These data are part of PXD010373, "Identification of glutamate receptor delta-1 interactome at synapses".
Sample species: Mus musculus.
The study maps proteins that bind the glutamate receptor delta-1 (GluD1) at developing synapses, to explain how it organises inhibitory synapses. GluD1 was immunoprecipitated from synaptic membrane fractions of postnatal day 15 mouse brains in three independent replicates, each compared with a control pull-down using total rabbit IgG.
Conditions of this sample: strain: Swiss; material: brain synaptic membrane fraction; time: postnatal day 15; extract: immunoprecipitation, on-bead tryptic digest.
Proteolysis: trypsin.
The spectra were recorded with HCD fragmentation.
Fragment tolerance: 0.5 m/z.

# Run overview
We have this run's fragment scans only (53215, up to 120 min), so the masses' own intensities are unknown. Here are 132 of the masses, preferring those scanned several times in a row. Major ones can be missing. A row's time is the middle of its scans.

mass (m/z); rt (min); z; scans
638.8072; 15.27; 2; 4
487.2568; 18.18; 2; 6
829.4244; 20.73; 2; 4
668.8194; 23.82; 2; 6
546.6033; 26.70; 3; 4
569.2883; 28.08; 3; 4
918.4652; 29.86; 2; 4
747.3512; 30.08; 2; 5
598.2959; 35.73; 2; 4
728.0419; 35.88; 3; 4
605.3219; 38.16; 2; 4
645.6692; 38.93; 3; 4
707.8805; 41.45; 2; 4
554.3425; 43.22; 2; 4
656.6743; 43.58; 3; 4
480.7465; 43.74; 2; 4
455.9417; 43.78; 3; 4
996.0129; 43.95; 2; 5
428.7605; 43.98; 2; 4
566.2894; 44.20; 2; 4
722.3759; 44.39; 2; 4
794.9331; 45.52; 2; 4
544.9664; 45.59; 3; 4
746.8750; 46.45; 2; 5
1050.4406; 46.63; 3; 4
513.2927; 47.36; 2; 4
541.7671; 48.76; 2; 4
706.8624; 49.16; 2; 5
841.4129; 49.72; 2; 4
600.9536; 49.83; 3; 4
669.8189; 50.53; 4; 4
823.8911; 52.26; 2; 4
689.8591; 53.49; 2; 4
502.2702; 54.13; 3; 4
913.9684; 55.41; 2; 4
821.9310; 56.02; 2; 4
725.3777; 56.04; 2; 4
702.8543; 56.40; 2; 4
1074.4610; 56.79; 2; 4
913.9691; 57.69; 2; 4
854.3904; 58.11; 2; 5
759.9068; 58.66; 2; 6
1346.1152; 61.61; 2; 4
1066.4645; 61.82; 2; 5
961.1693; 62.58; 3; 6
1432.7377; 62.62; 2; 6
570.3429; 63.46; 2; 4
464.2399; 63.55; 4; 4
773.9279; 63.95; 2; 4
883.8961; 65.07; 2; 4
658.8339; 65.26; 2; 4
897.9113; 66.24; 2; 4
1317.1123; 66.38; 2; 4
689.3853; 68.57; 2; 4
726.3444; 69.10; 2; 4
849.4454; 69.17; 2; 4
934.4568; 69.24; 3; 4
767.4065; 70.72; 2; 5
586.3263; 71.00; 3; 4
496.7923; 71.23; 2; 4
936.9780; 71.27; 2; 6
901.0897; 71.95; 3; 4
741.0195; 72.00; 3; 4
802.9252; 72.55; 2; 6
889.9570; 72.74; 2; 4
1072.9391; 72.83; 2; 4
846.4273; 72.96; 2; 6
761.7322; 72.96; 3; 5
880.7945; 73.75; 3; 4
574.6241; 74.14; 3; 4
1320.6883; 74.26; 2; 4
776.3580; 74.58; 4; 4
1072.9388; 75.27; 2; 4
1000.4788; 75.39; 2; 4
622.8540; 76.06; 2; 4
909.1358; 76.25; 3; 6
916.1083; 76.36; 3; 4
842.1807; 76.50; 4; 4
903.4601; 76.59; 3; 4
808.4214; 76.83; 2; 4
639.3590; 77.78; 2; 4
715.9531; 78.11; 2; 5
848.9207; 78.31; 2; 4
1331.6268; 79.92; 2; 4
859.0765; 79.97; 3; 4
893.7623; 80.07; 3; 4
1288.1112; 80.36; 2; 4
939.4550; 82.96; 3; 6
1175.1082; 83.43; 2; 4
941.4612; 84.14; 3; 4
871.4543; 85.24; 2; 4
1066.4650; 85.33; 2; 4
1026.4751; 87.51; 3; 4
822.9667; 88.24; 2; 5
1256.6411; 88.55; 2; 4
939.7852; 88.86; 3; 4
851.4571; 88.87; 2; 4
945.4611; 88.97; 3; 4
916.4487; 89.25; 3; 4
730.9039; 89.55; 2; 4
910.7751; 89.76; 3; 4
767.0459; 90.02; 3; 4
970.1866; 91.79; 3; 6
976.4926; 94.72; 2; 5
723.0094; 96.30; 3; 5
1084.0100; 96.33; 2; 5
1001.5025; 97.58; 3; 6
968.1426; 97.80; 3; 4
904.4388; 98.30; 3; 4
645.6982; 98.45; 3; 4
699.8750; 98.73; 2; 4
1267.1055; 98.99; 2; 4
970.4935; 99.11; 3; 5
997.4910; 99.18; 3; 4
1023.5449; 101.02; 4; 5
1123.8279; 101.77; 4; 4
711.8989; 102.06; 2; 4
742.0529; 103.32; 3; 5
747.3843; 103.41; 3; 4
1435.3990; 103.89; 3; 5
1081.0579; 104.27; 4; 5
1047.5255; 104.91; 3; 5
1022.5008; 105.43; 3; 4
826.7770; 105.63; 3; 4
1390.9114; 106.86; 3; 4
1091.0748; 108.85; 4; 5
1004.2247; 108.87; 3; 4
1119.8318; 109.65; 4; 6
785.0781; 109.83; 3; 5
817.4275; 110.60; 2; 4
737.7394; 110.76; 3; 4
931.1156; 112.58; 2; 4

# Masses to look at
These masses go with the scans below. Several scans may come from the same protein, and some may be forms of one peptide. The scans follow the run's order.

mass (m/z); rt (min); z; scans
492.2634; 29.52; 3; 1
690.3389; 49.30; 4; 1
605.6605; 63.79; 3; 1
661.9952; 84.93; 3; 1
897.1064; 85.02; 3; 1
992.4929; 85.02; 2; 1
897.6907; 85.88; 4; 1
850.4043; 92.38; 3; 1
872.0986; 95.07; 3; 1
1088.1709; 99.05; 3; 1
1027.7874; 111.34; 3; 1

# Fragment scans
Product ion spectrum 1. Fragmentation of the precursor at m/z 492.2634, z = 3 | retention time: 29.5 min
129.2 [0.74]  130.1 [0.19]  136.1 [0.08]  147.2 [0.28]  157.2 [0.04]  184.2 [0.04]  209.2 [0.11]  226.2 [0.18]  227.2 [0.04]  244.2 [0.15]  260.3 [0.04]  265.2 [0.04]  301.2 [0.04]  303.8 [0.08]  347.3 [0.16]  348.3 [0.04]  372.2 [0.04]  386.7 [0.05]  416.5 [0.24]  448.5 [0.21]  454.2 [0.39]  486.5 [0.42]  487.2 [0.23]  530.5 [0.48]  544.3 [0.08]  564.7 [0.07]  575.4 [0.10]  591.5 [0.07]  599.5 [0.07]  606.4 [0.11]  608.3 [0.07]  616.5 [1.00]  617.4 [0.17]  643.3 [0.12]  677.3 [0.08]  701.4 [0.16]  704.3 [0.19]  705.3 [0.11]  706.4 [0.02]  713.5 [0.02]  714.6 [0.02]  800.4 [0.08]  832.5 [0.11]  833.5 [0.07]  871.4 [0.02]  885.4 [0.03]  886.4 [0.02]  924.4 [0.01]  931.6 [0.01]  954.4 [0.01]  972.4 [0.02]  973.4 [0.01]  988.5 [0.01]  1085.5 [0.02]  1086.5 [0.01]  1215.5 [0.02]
Fragment assignments: y1 +K (147.2), y2 +L (260.3), y3 +S (347.3), y5 +LD (575.4), y6 +E (704.3), y7 +K (832.5), y8 +V (931.6), y9 +G (988.5), y10++ +A (530.5), y12++ +GD (616.5), y13+++ +K (454.2), b2 +DK (244.2), b3 +G (301.2), b5 +DA (487.2), b6 +G (544.3), b7 +V (643.3), b11++ (564.7), b12++ +S (608.3), y1-H2O (129.2), b2-H2O (226.2), b12-H2O++ (599.5), prec-H2O+++ (486.5), y6 isotope (705.3), y7 isotope (833.5)
Best match: DKGDAGVKELDSLK (confident, 99%)
Source protein: D-beta-hydroxybutyrate dehydrogenase, mitochondrial (Bdh1, Q80XN0)

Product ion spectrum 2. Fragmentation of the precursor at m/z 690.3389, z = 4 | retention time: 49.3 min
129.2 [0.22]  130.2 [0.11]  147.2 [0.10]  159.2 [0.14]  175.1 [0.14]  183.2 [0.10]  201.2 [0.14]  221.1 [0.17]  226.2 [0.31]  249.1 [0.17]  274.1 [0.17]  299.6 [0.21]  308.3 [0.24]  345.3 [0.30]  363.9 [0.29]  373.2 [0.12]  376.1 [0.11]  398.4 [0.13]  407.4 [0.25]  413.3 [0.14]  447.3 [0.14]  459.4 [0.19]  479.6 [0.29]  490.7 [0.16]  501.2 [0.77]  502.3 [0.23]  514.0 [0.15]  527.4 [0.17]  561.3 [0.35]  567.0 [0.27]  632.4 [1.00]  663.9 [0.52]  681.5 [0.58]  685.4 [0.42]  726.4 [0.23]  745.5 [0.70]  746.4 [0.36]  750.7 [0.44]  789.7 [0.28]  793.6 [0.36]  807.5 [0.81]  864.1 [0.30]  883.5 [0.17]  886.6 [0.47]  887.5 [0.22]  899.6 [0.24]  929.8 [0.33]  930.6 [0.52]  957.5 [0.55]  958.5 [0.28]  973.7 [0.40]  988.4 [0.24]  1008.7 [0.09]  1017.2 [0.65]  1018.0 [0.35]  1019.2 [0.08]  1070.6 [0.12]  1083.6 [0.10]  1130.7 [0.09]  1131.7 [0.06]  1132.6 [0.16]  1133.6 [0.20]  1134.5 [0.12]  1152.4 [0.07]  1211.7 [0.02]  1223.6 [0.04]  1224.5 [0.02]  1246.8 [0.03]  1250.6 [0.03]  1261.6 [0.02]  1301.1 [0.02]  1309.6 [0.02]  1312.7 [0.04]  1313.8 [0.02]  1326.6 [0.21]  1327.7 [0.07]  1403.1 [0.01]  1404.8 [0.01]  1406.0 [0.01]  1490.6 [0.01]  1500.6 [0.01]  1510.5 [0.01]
Fragment assignments: y1 +R (175.1), y8 (957.5), y8++ (479.6), y9 +L (1070.6), y11 +EL (1312.7), y13++ +SW (793.6), y15++ +GE (886.6), y16++ +S (929.8), y17++ +S (973.7), y18++ +S (1017.2), b3 +SRE (373.2), b4 +Q (501.2), b5++ +P (299.6), b6 +Q (726.4), b6++ (363.9), b7++ +S (407.4), b2-H2O (226.2), a3 (345.3), imm W (159.2), b4 isotope (502.3), y8 isotope (958.5), y11 isotope (1313.8)
Best match: SREQPQSSSGESWELLPGKEELER (confident, 99%)
Source protein: E3 ubiquitin-protein ligase Praja-1 (Pja1, O55176)

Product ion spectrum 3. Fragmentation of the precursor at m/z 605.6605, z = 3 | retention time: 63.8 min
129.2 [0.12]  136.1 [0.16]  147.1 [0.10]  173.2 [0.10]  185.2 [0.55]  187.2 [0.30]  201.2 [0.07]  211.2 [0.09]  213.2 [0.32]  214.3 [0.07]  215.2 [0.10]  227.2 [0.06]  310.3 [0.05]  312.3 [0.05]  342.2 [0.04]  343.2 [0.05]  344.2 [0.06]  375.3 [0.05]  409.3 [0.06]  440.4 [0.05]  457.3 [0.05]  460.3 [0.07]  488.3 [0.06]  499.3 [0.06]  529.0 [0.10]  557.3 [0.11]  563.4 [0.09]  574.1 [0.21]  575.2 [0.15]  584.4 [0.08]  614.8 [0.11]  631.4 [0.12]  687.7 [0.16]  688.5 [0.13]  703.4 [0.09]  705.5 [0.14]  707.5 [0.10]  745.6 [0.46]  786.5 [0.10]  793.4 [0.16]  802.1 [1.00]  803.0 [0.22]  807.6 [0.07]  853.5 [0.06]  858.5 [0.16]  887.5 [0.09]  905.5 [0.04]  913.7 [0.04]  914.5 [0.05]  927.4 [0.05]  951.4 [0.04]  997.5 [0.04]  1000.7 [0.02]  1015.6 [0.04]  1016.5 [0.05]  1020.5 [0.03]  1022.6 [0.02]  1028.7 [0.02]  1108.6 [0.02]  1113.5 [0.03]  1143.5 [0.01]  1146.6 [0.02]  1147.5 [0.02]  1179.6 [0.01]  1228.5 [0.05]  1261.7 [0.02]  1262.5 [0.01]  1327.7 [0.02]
Fragment assignments: y1 +K (147.1), y4 +NQA (460.3), y6 +KD (703.4), y8 +AI (887.5), y9 +Q (1015.6), y10 +M (1146.6), y10++ (574.1), y11 +D (1261.7), y11++ (631.4), y12++ +L (687.7), y13++ +D (745.6), y14++ +L (802.1), y15++ +L (858.5), b2 +VL (213.2), y1-H2O (129.2), y2-NH3 (201.2), y9-H2O (997.5), y9-H2O++ (499.3), a2 (185.2), y5-H2O or b10++ (557.3), y14-NH3++ or y14-H2O++ (793.4), y11 isotope (1262.5)
Best match: VLLDLDMQAIKDNQAK (confident, 99%)
Source protein: Cholesterol transporter ABCA5 (Abca5, Q8K448)

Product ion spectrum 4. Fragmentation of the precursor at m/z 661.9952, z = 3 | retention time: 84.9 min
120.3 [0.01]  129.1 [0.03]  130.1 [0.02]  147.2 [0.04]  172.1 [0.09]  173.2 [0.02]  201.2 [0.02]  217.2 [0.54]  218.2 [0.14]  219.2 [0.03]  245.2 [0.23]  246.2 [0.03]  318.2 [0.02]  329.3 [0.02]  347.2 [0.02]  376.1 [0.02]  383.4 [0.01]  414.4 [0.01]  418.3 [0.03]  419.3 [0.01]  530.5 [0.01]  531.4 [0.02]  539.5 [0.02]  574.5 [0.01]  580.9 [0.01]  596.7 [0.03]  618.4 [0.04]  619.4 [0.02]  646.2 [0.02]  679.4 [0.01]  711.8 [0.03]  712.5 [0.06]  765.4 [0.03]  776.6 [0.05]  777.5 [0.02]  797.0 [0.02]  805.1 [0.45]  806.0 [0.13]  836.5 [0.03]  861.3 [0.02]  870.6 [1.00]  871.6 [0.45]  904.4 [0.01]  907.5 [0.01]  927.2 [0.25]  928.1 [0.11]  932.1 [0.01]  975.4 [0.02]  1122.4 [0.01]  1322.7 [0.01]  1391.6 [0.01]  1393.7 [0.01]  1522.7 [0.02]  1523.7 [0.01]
Fragment assignments: y1 +K (147.2), y2 +A (218.2), y4 +AE (418.3), y5 +L (531.4), y6 +S (618.4), y7 +F (765.4), y8 +A (836.5), y9 +A (907.5), y11++ +RE (596.7), y13++ +VM (711.8), y14++ +E (776.6), y15++ +G (805.1), y16++ +M (870.6), y17++ +L (927.2), b2 +ML (245.2), y1-H2O (129.1), a2 (217.2), y4 isotope (419.3), y6 isotope (619.4)
Best match: MLMGEVMREAAFSLAEAK (confident, 99%)
Source protein: V-type proton ATPase subunit D (Atp6v1d, P57746)

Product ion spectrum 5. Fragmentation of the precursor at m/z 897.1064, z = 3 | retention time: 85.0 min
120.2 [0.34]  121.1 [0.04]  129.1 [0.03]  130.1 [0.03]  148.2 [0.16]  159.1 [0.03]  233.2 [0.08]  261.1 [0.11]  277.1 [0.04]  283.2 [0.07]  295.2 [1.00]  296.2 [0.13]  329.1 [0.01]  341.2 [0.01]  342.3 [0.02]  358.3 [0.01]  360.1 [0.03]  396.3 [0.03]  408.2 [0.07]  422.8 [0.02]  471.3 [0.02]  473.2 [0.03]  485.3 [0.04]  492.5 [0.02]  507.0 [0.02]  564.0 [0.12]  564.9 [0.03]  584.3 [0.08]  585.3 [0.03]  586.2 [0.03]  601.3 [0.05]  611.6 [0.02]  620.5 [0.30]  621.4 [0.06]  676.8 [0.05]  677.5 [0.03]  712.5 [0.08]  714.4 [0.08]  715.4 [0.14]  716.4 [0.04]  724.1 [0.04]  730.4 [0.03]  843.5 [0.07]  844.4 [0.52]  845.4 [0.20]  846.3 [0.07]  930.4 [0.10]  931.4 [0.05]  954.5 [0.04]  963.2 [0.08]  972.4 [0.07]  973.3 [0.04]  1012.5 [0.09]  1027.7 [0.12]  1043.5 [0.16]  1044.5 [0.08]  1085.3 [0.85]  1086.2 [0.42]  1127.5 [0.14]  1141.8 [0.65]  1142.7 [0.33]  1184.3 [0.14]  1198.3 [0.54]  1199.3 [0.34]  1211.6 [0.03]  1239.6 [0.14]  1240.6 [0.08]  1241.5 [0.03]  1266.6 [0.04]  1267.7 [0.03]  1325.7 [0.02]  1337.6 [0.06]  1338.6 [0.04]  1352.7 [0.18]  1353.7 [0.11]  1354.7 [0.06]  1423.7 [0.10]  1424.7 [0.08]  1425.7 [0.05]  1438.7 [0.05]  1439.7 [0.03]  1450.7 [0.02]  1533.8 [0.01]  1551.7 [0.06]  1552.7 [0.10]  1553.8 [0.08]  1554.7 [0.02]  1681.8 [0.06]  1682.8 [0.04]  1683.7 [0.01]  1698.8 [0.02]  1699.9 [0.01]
Fragment assignments: y1 +E (148.2), y2 +F (295.2), y3 +L (408.2), y10 (1266.6), y11 +A (1337.6), y12 +L (1450.7), b5 (485.3), b6 +V (584.3), b7 +M (715.4), b8 +E (844.4), b8++ (422.8), b10 +PA (1012.5), b11++ +N (564.0), b12 +L (1239.6), b12++ (620.5), b13 +L (1352.7), b13++ (676.8), b14 +A (1423.7), b14++ (712.5), b15 +E (1552.7), b16 +E (1681.8), b18++ +KD (963.2), b19++ +E (1027.7), b20++ +D (1085.3), b21++ +L (1141.8), b22++ +L (1198.3), y1-H2O (130.1), y2-H2O (277.1), a1 (129.1), imm F (120.2), b6 isotope (585.3), b7 isotope (716.4), b8 isotope (845.4), b12 isotope (1240.6), y10 isotope (1267.7), y11 isotope (1338.6), b13 isotope (1353.7), b14 isotope (1424.7), b15 isotope (1553.8), b16 isotope (1682.8)
Best match: RAAGEVMEPANLLAEEKDEDLLFE (confident, 99%)
Source protein: V-type proton ATPase subunit D (Atp6v1d, P57746)

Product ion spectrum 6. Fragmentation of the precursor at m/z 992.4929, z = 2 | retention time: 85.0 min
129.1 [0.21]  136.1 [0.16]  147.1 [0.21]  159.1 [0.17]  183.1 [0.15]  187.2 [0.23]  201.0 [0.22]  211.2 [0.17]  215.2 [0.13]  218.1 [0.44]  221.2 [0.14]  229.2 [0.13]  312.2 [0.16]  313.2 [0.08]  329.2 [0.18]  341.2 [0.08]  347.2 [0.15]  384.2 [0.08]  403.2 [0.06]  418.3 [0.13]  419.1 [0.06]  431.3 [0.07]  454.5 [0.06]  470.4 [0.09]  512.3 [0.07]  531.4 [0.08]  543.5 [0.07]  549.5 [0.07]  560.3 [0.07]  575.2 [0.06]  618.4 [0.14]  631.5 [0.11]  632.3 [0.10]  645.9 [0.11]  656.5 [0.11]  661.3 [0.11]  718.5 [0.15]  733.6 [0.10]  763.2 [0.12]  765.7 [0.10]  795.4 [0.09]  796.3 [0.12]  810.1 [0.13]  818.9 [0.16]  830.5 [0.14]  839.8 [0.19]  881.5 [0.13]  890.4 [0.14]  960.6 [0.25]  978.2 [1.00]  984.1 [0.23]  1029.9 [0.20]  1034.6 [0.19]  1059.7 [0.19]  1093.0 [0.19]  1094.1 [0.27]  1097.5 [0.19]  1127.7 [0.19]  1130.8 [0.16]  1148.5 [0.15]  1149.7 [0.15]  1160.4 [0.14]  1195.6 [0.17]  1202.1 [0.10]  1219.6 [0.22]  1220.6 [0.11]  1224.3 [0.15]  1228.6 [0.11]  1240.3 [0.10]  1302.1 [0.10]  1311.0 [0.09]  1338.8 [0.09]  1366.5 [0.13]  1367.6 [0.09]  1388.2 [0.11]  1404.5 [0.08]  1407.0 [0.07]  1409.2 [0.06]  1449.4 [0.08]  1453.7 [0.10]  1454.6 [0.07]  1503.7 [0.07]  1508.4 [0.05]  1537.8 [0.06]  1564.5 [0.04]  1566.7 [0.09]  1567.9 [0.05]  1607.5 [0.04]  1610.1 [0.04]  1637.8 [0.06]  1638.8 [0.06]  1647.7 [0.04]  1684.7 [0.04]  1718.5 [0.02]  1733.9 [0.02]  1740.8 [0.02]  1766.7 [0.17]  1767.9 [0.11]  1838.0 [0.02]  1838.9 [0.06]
Same neutral mass as scan 4, in a different charge state and at about the same time. The peaks in common include scan 4's y1, y2, y4, y5 and y6.
Fragment assignments: y1 +K (147.1), y2 +A (218.1), y3 +E (347.2), y4 +A (418.3), y5 +L (531.4), y6 +S (618.4), y9++ +AAF (454.5), b6 (661.3), b10 (1148.5), b11 +A (1219.6), b12 +F (1366.5), b13 +S (1453.7), b14 +L (1566.7), b15 +A (1637.8), b16 +E (1766.7), b17 +A (1838.0), y1-H2O (129.1), y2-NH3 (201.0), y3-H2O (329.2), y9-NH3 (890.4), b11 isotope (1220.6), b12 isotope (1367.6), b13 isotope (1454.6), b14 isotope (1567.9), b15 isotope (1638.8), b16 isotope (1767.9)
Best match: MLMGEVMREAAFSLAEAK (confident, 99%)
Source protein: V-type proton ATPase subunit D (Atp6v1d, P57746)

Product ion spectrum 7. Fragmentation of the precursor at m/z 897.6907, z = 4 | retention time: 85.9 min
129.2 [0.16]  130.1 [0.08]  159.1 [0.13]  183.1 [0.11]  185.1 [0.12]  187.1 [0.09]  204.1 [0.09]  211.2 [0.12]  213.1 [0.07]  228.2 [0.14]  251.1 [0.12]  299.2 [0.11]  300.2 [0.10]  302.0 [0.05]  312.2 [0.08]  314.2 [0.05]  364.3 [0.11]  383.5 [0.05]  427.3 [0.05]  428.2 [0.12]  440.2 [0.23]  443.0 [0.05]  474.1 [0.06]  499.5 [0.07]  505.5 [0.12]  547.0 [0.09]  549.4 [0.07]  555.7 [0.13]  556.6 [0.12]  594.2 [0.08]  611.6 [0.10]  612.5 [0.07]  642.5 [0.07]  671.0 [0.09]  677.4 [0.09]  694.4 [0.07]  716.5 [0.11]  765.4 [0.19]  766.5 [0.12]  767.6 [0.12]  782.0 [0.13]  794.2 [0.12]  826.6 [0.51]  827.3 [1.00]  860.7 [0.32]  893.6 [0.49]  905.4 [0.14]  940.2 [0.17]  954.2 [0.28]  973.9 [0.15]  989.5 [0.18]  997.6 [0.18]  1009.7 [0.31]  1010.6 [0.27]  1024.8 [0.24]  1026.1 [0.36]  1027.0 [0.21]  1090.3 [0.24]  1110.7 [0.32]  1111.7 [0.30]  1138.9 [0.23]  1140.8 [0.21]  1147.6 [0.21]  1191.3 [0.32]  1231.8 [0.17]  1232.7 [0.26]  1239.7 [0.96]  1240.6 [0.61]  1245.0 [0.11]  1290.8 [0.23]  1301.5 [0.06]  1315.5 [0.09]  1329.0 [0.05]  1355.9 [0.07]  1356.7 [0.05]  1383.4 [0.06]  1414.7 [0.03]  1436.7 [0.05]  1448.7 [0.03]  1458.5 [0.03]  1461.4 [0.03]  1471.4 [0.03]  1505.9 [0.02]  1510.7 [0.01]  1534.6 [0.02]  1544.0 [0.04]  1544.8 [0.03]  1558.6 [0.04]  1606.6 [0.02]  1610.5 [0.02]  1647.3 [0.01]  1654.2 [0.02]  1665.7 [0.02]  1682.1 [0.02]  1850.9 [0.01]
Fragment assignments: y2 +GK (204.1), y13 (1436.7), y16+++ +DLD (594.2), y17++ +V (940.2), y18++ +D (997.6), y19++ +G (1026.1), y20++ +Q (1090.3), y21++ +D (1147.6), y22++ +S (1191.3), y23++ +P (1239.7), y23+++ (826.6), y24+++ +T (860.7), y25++ +M (1355.9), b7 (765.4), b7++ (383.5), b9 +LM (1009.7), b9++ (505.5), b10 +T (1110.7), b10++ (555.7), b17++ (905.4), y2-NH3 (187.1), y4-NH3 (474.1), b4 or b8++ (440.2), prec-H2O++++ (893.6), imm W (159.1), b7 isotope (766.5)
Best match: KPITPDLLMTPSDQGDVDLDVDFAADRGNWTGK (confident, 99%)
Source protein: Sodium-dependent proline transporter (Slc6a7, Q6PGE7)

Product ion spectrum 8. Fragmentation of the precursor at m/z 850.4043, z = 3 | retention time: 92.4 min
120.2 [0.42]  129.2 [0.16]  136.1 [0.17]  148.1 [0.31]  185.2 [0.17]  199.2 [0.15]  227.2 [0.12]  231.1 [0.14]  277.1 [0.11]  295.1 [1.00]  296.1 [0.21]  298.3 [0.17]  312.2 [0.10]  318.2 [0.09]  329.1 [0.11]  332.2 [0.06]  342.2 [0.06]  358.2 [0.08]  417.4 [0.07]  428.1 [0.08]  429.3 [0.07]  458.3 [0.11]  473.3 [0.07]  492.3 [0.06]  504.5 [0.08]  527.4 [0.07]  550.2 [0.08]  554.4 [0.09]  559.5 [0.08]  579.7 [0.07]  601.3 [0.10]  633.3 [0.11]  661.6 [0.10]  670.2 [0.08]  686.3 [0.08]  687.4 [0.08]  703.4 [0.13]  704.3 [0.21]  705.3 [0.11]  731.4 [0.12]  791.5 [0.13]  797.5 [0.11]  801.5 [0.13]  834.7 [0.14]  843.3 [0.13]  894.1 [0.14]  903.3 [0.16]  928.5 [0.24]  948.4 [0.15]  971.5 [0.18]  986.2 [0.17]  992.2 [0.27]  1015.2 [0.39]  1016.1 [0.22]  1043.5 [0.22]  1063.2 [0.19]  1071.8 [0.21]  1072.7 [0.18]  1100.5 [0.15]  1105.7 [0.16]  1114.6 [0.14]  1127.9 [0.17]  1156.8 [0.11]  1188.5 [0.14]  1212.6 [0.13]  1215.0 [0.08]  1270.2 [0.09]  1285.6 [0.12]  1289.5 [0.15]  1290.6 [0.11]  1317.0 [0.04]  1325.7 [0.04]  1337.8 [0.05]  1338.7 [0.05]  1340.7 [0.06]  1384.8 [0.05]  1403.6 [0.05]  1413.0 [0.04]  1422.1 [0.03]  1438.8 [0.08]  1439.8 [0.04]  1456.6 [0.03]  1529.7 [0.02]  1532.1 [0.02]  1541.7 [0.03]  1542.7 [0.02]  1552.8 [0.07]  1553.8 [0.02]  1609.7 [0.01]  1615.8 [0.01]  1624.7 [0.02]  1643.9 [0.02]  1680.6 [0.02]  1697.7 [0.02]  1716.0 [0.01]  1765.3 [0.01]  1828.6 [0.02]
Against scan 5, this peptide measures about 140.11 Da lighter. Shared peaks include scan 5's y1, y2 and y11. Shifted by that mass, divided by the ion's charge: that scan's b8 to 704.3 (b7 here), b12++ to 550.2 (b11++ here), b13 to 1212.6 (b12 here), b16 to 1541.7 (b15 here), b20++ to 1015.2 (b19++ here).
Fragment assignments: y1 +E (148.1), y2 +F (295.1), y11 (1337.8), b4 (329.1), b5 +V (428.1), b7 +M[Oxidation]E (704.3), b8 +P (801.5), b11++ +ANL (550.2), b12 +L (1212.6), b15 +AEE (1541.7), b19++ (1015.2), b20++ +L (1071.8), b21++ +L (1127.9), y2-H2O (277.1), b7-H2O (686.3), b13-H2O++ (633.3), b18-H2O++ (948.4), imm F (120.2), b7 isotope (705.3), y11 isotope (1338.7), b15 isotope (1542.7)
Best match: AAGEVM[Oxidation]EPANLLAEEKDEDLLFE (confident, 99%)
Source protein: V-type proton ATPase subunit D (Atp6v1d, P57746)

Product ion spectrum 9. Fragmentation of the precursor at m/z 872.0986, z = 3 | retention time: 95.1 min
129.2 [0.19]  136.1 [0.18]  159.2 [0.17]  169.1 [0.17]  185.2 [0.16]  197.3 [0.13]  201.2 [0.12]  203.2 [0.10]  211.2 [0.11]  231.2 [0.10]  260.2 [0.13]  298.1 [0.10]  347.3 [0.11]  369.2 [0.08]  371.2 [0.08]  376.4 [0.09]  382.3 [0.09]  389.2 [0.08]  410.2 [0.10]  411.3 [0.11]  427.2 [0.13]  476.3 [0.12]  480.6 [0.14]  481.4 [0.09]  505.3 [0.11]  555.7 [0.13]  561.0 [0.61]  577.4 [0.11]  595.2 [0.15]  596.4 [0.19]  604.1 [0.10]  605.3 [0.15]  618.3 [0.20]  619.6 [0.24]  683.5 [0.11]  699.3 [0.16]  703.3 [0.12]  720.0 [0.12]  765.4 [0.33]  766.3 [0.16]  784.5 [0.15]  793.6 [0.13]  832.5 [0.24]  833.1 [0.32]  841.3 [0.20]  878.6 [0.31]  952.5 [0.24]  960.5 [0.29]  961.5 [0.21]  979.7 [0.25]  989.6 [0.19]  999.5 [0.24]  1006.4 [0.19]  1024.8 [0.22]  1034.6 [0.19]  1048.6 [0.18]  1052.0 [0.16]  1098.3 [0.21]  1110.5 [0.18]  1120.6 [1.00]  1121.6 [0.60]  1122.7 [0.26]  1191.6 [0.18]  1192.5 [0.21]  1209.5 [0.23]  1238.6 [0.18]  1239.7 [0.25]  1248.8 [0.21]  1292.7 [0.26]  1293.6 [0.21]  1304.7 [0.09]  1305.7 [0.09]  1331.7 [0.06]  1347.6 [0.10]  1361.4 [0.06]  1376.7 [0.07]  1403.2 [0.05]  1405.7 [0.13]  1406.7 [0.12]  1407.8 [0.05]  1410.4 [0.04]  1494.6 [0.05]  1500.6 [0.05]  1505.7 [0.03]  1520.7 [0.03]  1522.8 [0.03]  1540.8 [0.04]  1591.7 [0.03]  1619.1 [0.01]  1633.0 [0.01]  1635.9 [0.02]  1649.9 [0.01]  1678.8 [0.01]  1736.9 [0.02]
Fragment assignments: y3 +LEK (389.2), y4 +S (476.3), y8 (952.5), y10 +PA (1120.6), y10++ (561.0), y11 +A (1191.6), y12 +T (1292.7), y13 +L (1405.7), b3 +GMA (260.2), b4 +S (347.3), b6 +FT (595.2), b11 (1110.5), b12 +V (1209.5), b12++ (605.3), b15 +LTA (1494.6), b16 +P (1591.7), y3-H2O (371.2), b12-H2O++ or y11++ (596.4), y13++ or b14-H2O++ (703.3), y10 isotope (1121.6), y12 isotope (1293.6), y13 isotope (1406.7)
Best match: GMASFTGSEQNVLTAPAIEFSSLEK (confident, 99%)
Source protein: Thioredoxin domain-containing protein 11 (Txndc11, Q8K2W3)

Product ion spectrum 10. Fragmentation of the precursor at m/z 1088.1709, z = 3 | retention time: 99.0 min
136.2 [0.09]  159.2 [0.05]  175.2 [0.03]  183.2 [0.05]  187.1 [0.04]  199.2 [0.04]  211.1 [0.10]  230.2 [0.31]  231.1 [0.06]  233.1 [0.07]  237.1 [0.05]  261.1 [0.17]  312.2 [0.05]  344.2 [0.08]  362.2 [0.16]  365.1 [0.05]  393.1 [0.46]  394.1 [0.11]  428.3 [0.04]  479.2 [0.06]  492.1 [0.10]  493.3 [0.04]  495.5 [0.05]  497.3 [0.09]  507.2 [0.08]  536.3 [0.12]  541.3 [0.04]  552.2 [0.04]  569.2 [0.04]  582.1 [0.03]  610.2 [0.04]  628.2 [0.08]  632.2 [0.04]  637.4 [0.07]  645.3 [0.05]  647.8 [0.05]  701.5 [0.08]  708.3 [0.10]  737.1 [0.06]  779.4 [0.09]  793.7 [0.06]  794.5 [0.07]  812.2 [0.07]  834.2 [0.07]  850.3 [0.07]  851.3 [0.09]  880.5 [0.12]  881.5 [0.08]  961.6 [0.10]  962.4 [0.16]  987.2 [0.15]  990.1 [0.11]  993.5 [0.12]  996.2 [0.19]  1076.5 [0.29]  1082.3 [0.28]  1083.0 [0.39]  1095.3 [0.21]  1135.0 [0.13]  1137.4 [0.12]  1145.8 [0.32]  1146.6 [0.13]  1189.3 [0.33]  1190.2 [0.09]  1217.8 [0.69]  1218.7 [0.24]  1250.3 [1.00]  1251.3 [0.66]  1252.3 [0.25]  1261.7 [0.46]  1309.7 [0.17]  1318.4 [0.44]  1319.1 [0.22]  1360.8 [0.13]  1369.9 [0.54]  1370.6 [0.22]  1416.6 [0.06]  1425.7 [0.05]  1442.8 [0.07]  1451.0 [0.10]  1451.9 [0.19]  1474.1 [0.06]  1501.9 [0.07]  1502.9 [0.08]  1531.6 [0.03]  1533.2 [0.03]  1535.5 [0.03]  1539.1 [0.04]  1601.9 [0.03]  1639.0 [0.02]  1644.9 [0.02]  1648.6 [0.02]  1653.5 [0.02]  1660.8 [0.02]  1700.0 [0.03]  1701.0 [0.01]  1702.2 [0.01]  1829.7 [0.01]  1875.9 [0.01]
Fragment assignments: y1 +R (175.2), y4 +PYT (536.3), y5 +T (637.4), y6 +A (708.3), y7 +A (779.4), y8 +T (880.5), y9 +L (993.5), y13++ (701.5), y14++ +A (737.1), y16 +IN (1700.0), y16++ (850.3), y19++ +SSV (987.2), y21++ +DT (1095.3), y22++ +T (1145.8), y24++ +GS (1217.8), y26++ +NS (1318.4), y27++ +C (1369.9), y28++ +Y (1451.0), y29++ +T (1501.9), b2 +ME (261.1), b3 +T (362.2), b5 +YC (628.2), y27-H2O++ (1360.8), b3-H2O (344.2), b4-H2O (507.2), b5-H2O (610.2), a2 (233.1), y9++ or a4 (497.3), y23++ or b11 (1189.3), prec-H2O+++ (1082.3), imm Y (136.2), y8 isotope (881.5), y16 isotope (1701.0)
Best match: METYCNSGSTDTSSVINAVTHALTAATPYTR (confident, 99%)
Source protein: D-beta-hydroxybutyrate dehydrogenase, mitochondrial (Bdh1, Q80XN0)

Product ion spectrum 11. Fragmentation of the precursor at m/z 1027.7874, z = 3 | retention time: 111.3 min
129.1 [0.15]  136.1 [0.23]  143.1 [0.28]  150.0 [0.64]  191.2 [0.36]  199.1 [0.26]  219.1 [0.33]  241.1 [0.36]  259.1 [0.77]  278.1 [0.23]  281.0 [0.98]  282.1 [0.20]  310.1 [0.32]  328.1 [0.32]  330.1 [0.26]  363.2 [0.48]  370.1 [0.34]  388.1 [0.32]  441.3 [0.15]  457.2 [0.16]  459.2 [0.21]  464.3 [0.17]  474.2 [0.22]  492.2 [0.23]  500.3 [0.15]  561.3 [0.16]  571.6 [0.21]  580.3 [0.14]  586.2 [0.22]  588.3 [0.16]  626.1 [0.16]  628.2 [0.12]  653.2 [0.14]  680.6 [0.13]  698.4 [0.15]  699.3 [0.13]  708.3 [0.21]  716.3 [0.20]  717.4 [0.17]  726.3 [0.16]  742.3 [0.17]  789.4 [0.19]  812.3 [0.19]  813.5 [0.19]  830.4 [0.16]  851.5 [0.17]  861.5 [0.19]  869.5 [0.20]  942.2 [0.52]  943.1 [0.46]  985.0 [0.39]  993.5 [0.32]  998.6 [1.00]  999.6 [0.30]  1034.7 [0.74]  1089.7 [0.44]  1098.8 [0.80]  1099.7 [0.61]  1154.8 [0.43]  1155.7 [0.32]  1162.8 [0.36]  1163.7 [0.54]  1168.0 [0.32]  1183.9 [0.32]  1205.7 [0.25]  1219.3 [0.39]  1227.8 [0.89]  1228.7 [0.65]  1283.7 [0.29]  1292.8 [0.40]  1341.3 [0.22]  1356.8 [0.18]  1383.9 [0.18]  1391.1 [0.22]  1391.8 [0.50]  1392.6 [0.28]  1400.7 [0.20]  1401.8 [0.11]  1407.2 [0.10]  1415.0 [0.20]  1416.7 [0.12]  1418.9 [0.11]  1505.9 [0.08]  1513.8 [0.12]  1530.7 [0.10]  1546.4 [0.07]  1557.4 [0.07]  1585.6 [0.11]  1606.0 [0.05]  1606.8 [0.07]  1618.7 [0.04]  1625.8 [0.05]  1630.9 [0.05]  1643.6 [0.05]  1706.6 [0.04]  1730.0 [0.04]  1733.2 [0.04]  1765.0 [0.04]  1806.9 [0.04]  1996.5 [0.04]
Fragment assignments: y1 +M (150.0), y2 +M (281.0), y5 +EES (626.1), b3 +YGG (278.1), b5 +IT (492.2), b7 +SF (726.3), b17++ (942.2), b18++ +I (998.6), b20++ +AE (1098.8), b21++ +E (1162.8), b22++ +E (1227.8), b24++ +EE (1356.8), b5-H2O (474.2), b6-H2O (561.3), b7-H2O (708.3), b20-H2O++ (1089.7), b25-H2O++ (1391.1), a5 (464.3), a7 (698.4), b14++ or y12++ (742.3), imm Y (136.1)
Best match: YGGITSFENTAIEVDREIAEEEEESMM selected as M+2 (probable, 95%)
Source protein: Sodium-dependent proline transporter (Slc6a7, Q6PGE7)

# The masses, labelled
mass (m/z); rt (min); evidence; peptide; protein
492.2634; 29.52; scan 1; DKGDAGVKELDSLK; Bdh1
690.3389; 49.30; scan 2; SREQPQSSSGESWELLPGKEELER; Pja1
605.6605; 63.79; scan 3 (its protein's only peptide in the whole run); VLLDLDMQAIKDNQAK; Abca5 (rests on one peptide)
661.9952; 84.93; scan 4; MLMGEVMREAAFSLAEAK; Atp6v1d
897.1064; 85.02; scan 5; RAAGEVMEPANLLAEEKDEDLLFE; Atp6v1d
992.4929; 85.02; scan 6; MLMGEVMREAAFSLAEAK; Atp6v1d
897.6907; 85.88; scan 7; KPITPDLLMTPSDQGDVDLDVDFAADRGNWTGK; Slc6a7
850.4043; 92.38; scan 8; AAGEVM[Oxidation]EPANLLAEEKDEDLLFE; Atp6v1d
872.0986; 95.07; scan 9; GMASFTGSEQNVLTAPAIEFSSLEK; Txndc11
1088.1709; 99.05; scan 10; METYCNSGSTDTSSVINAVTHALTAATPYTR; Bdh1
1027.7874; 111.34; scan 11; YGGITSFENTAIEVDREIAEEEEESMM selected as M+2; Slc6a7

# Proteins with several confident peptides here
- Scans 1 and 10: 2 peptides of D-beta-hydroxybutyrate dehydrogenase, mitochondrial (Bdh1, Q80XN0). These scans cover residues 90-103 and 284-314 of its 343 residues.
- Scans 4, 5, 6 and 8: 3 peptides of V-type proton ATPase subunit D (Atp6v1d, P57746). These scans cover residues 56-73 and 224-247 of its 247 residues.
- Scans 7 and 11: 2 peptides of Sodium-dependent proline transporter (Slc6a7, Q6PGE7). These scans cover residues 11-43 and 611-637 of its 637 residues.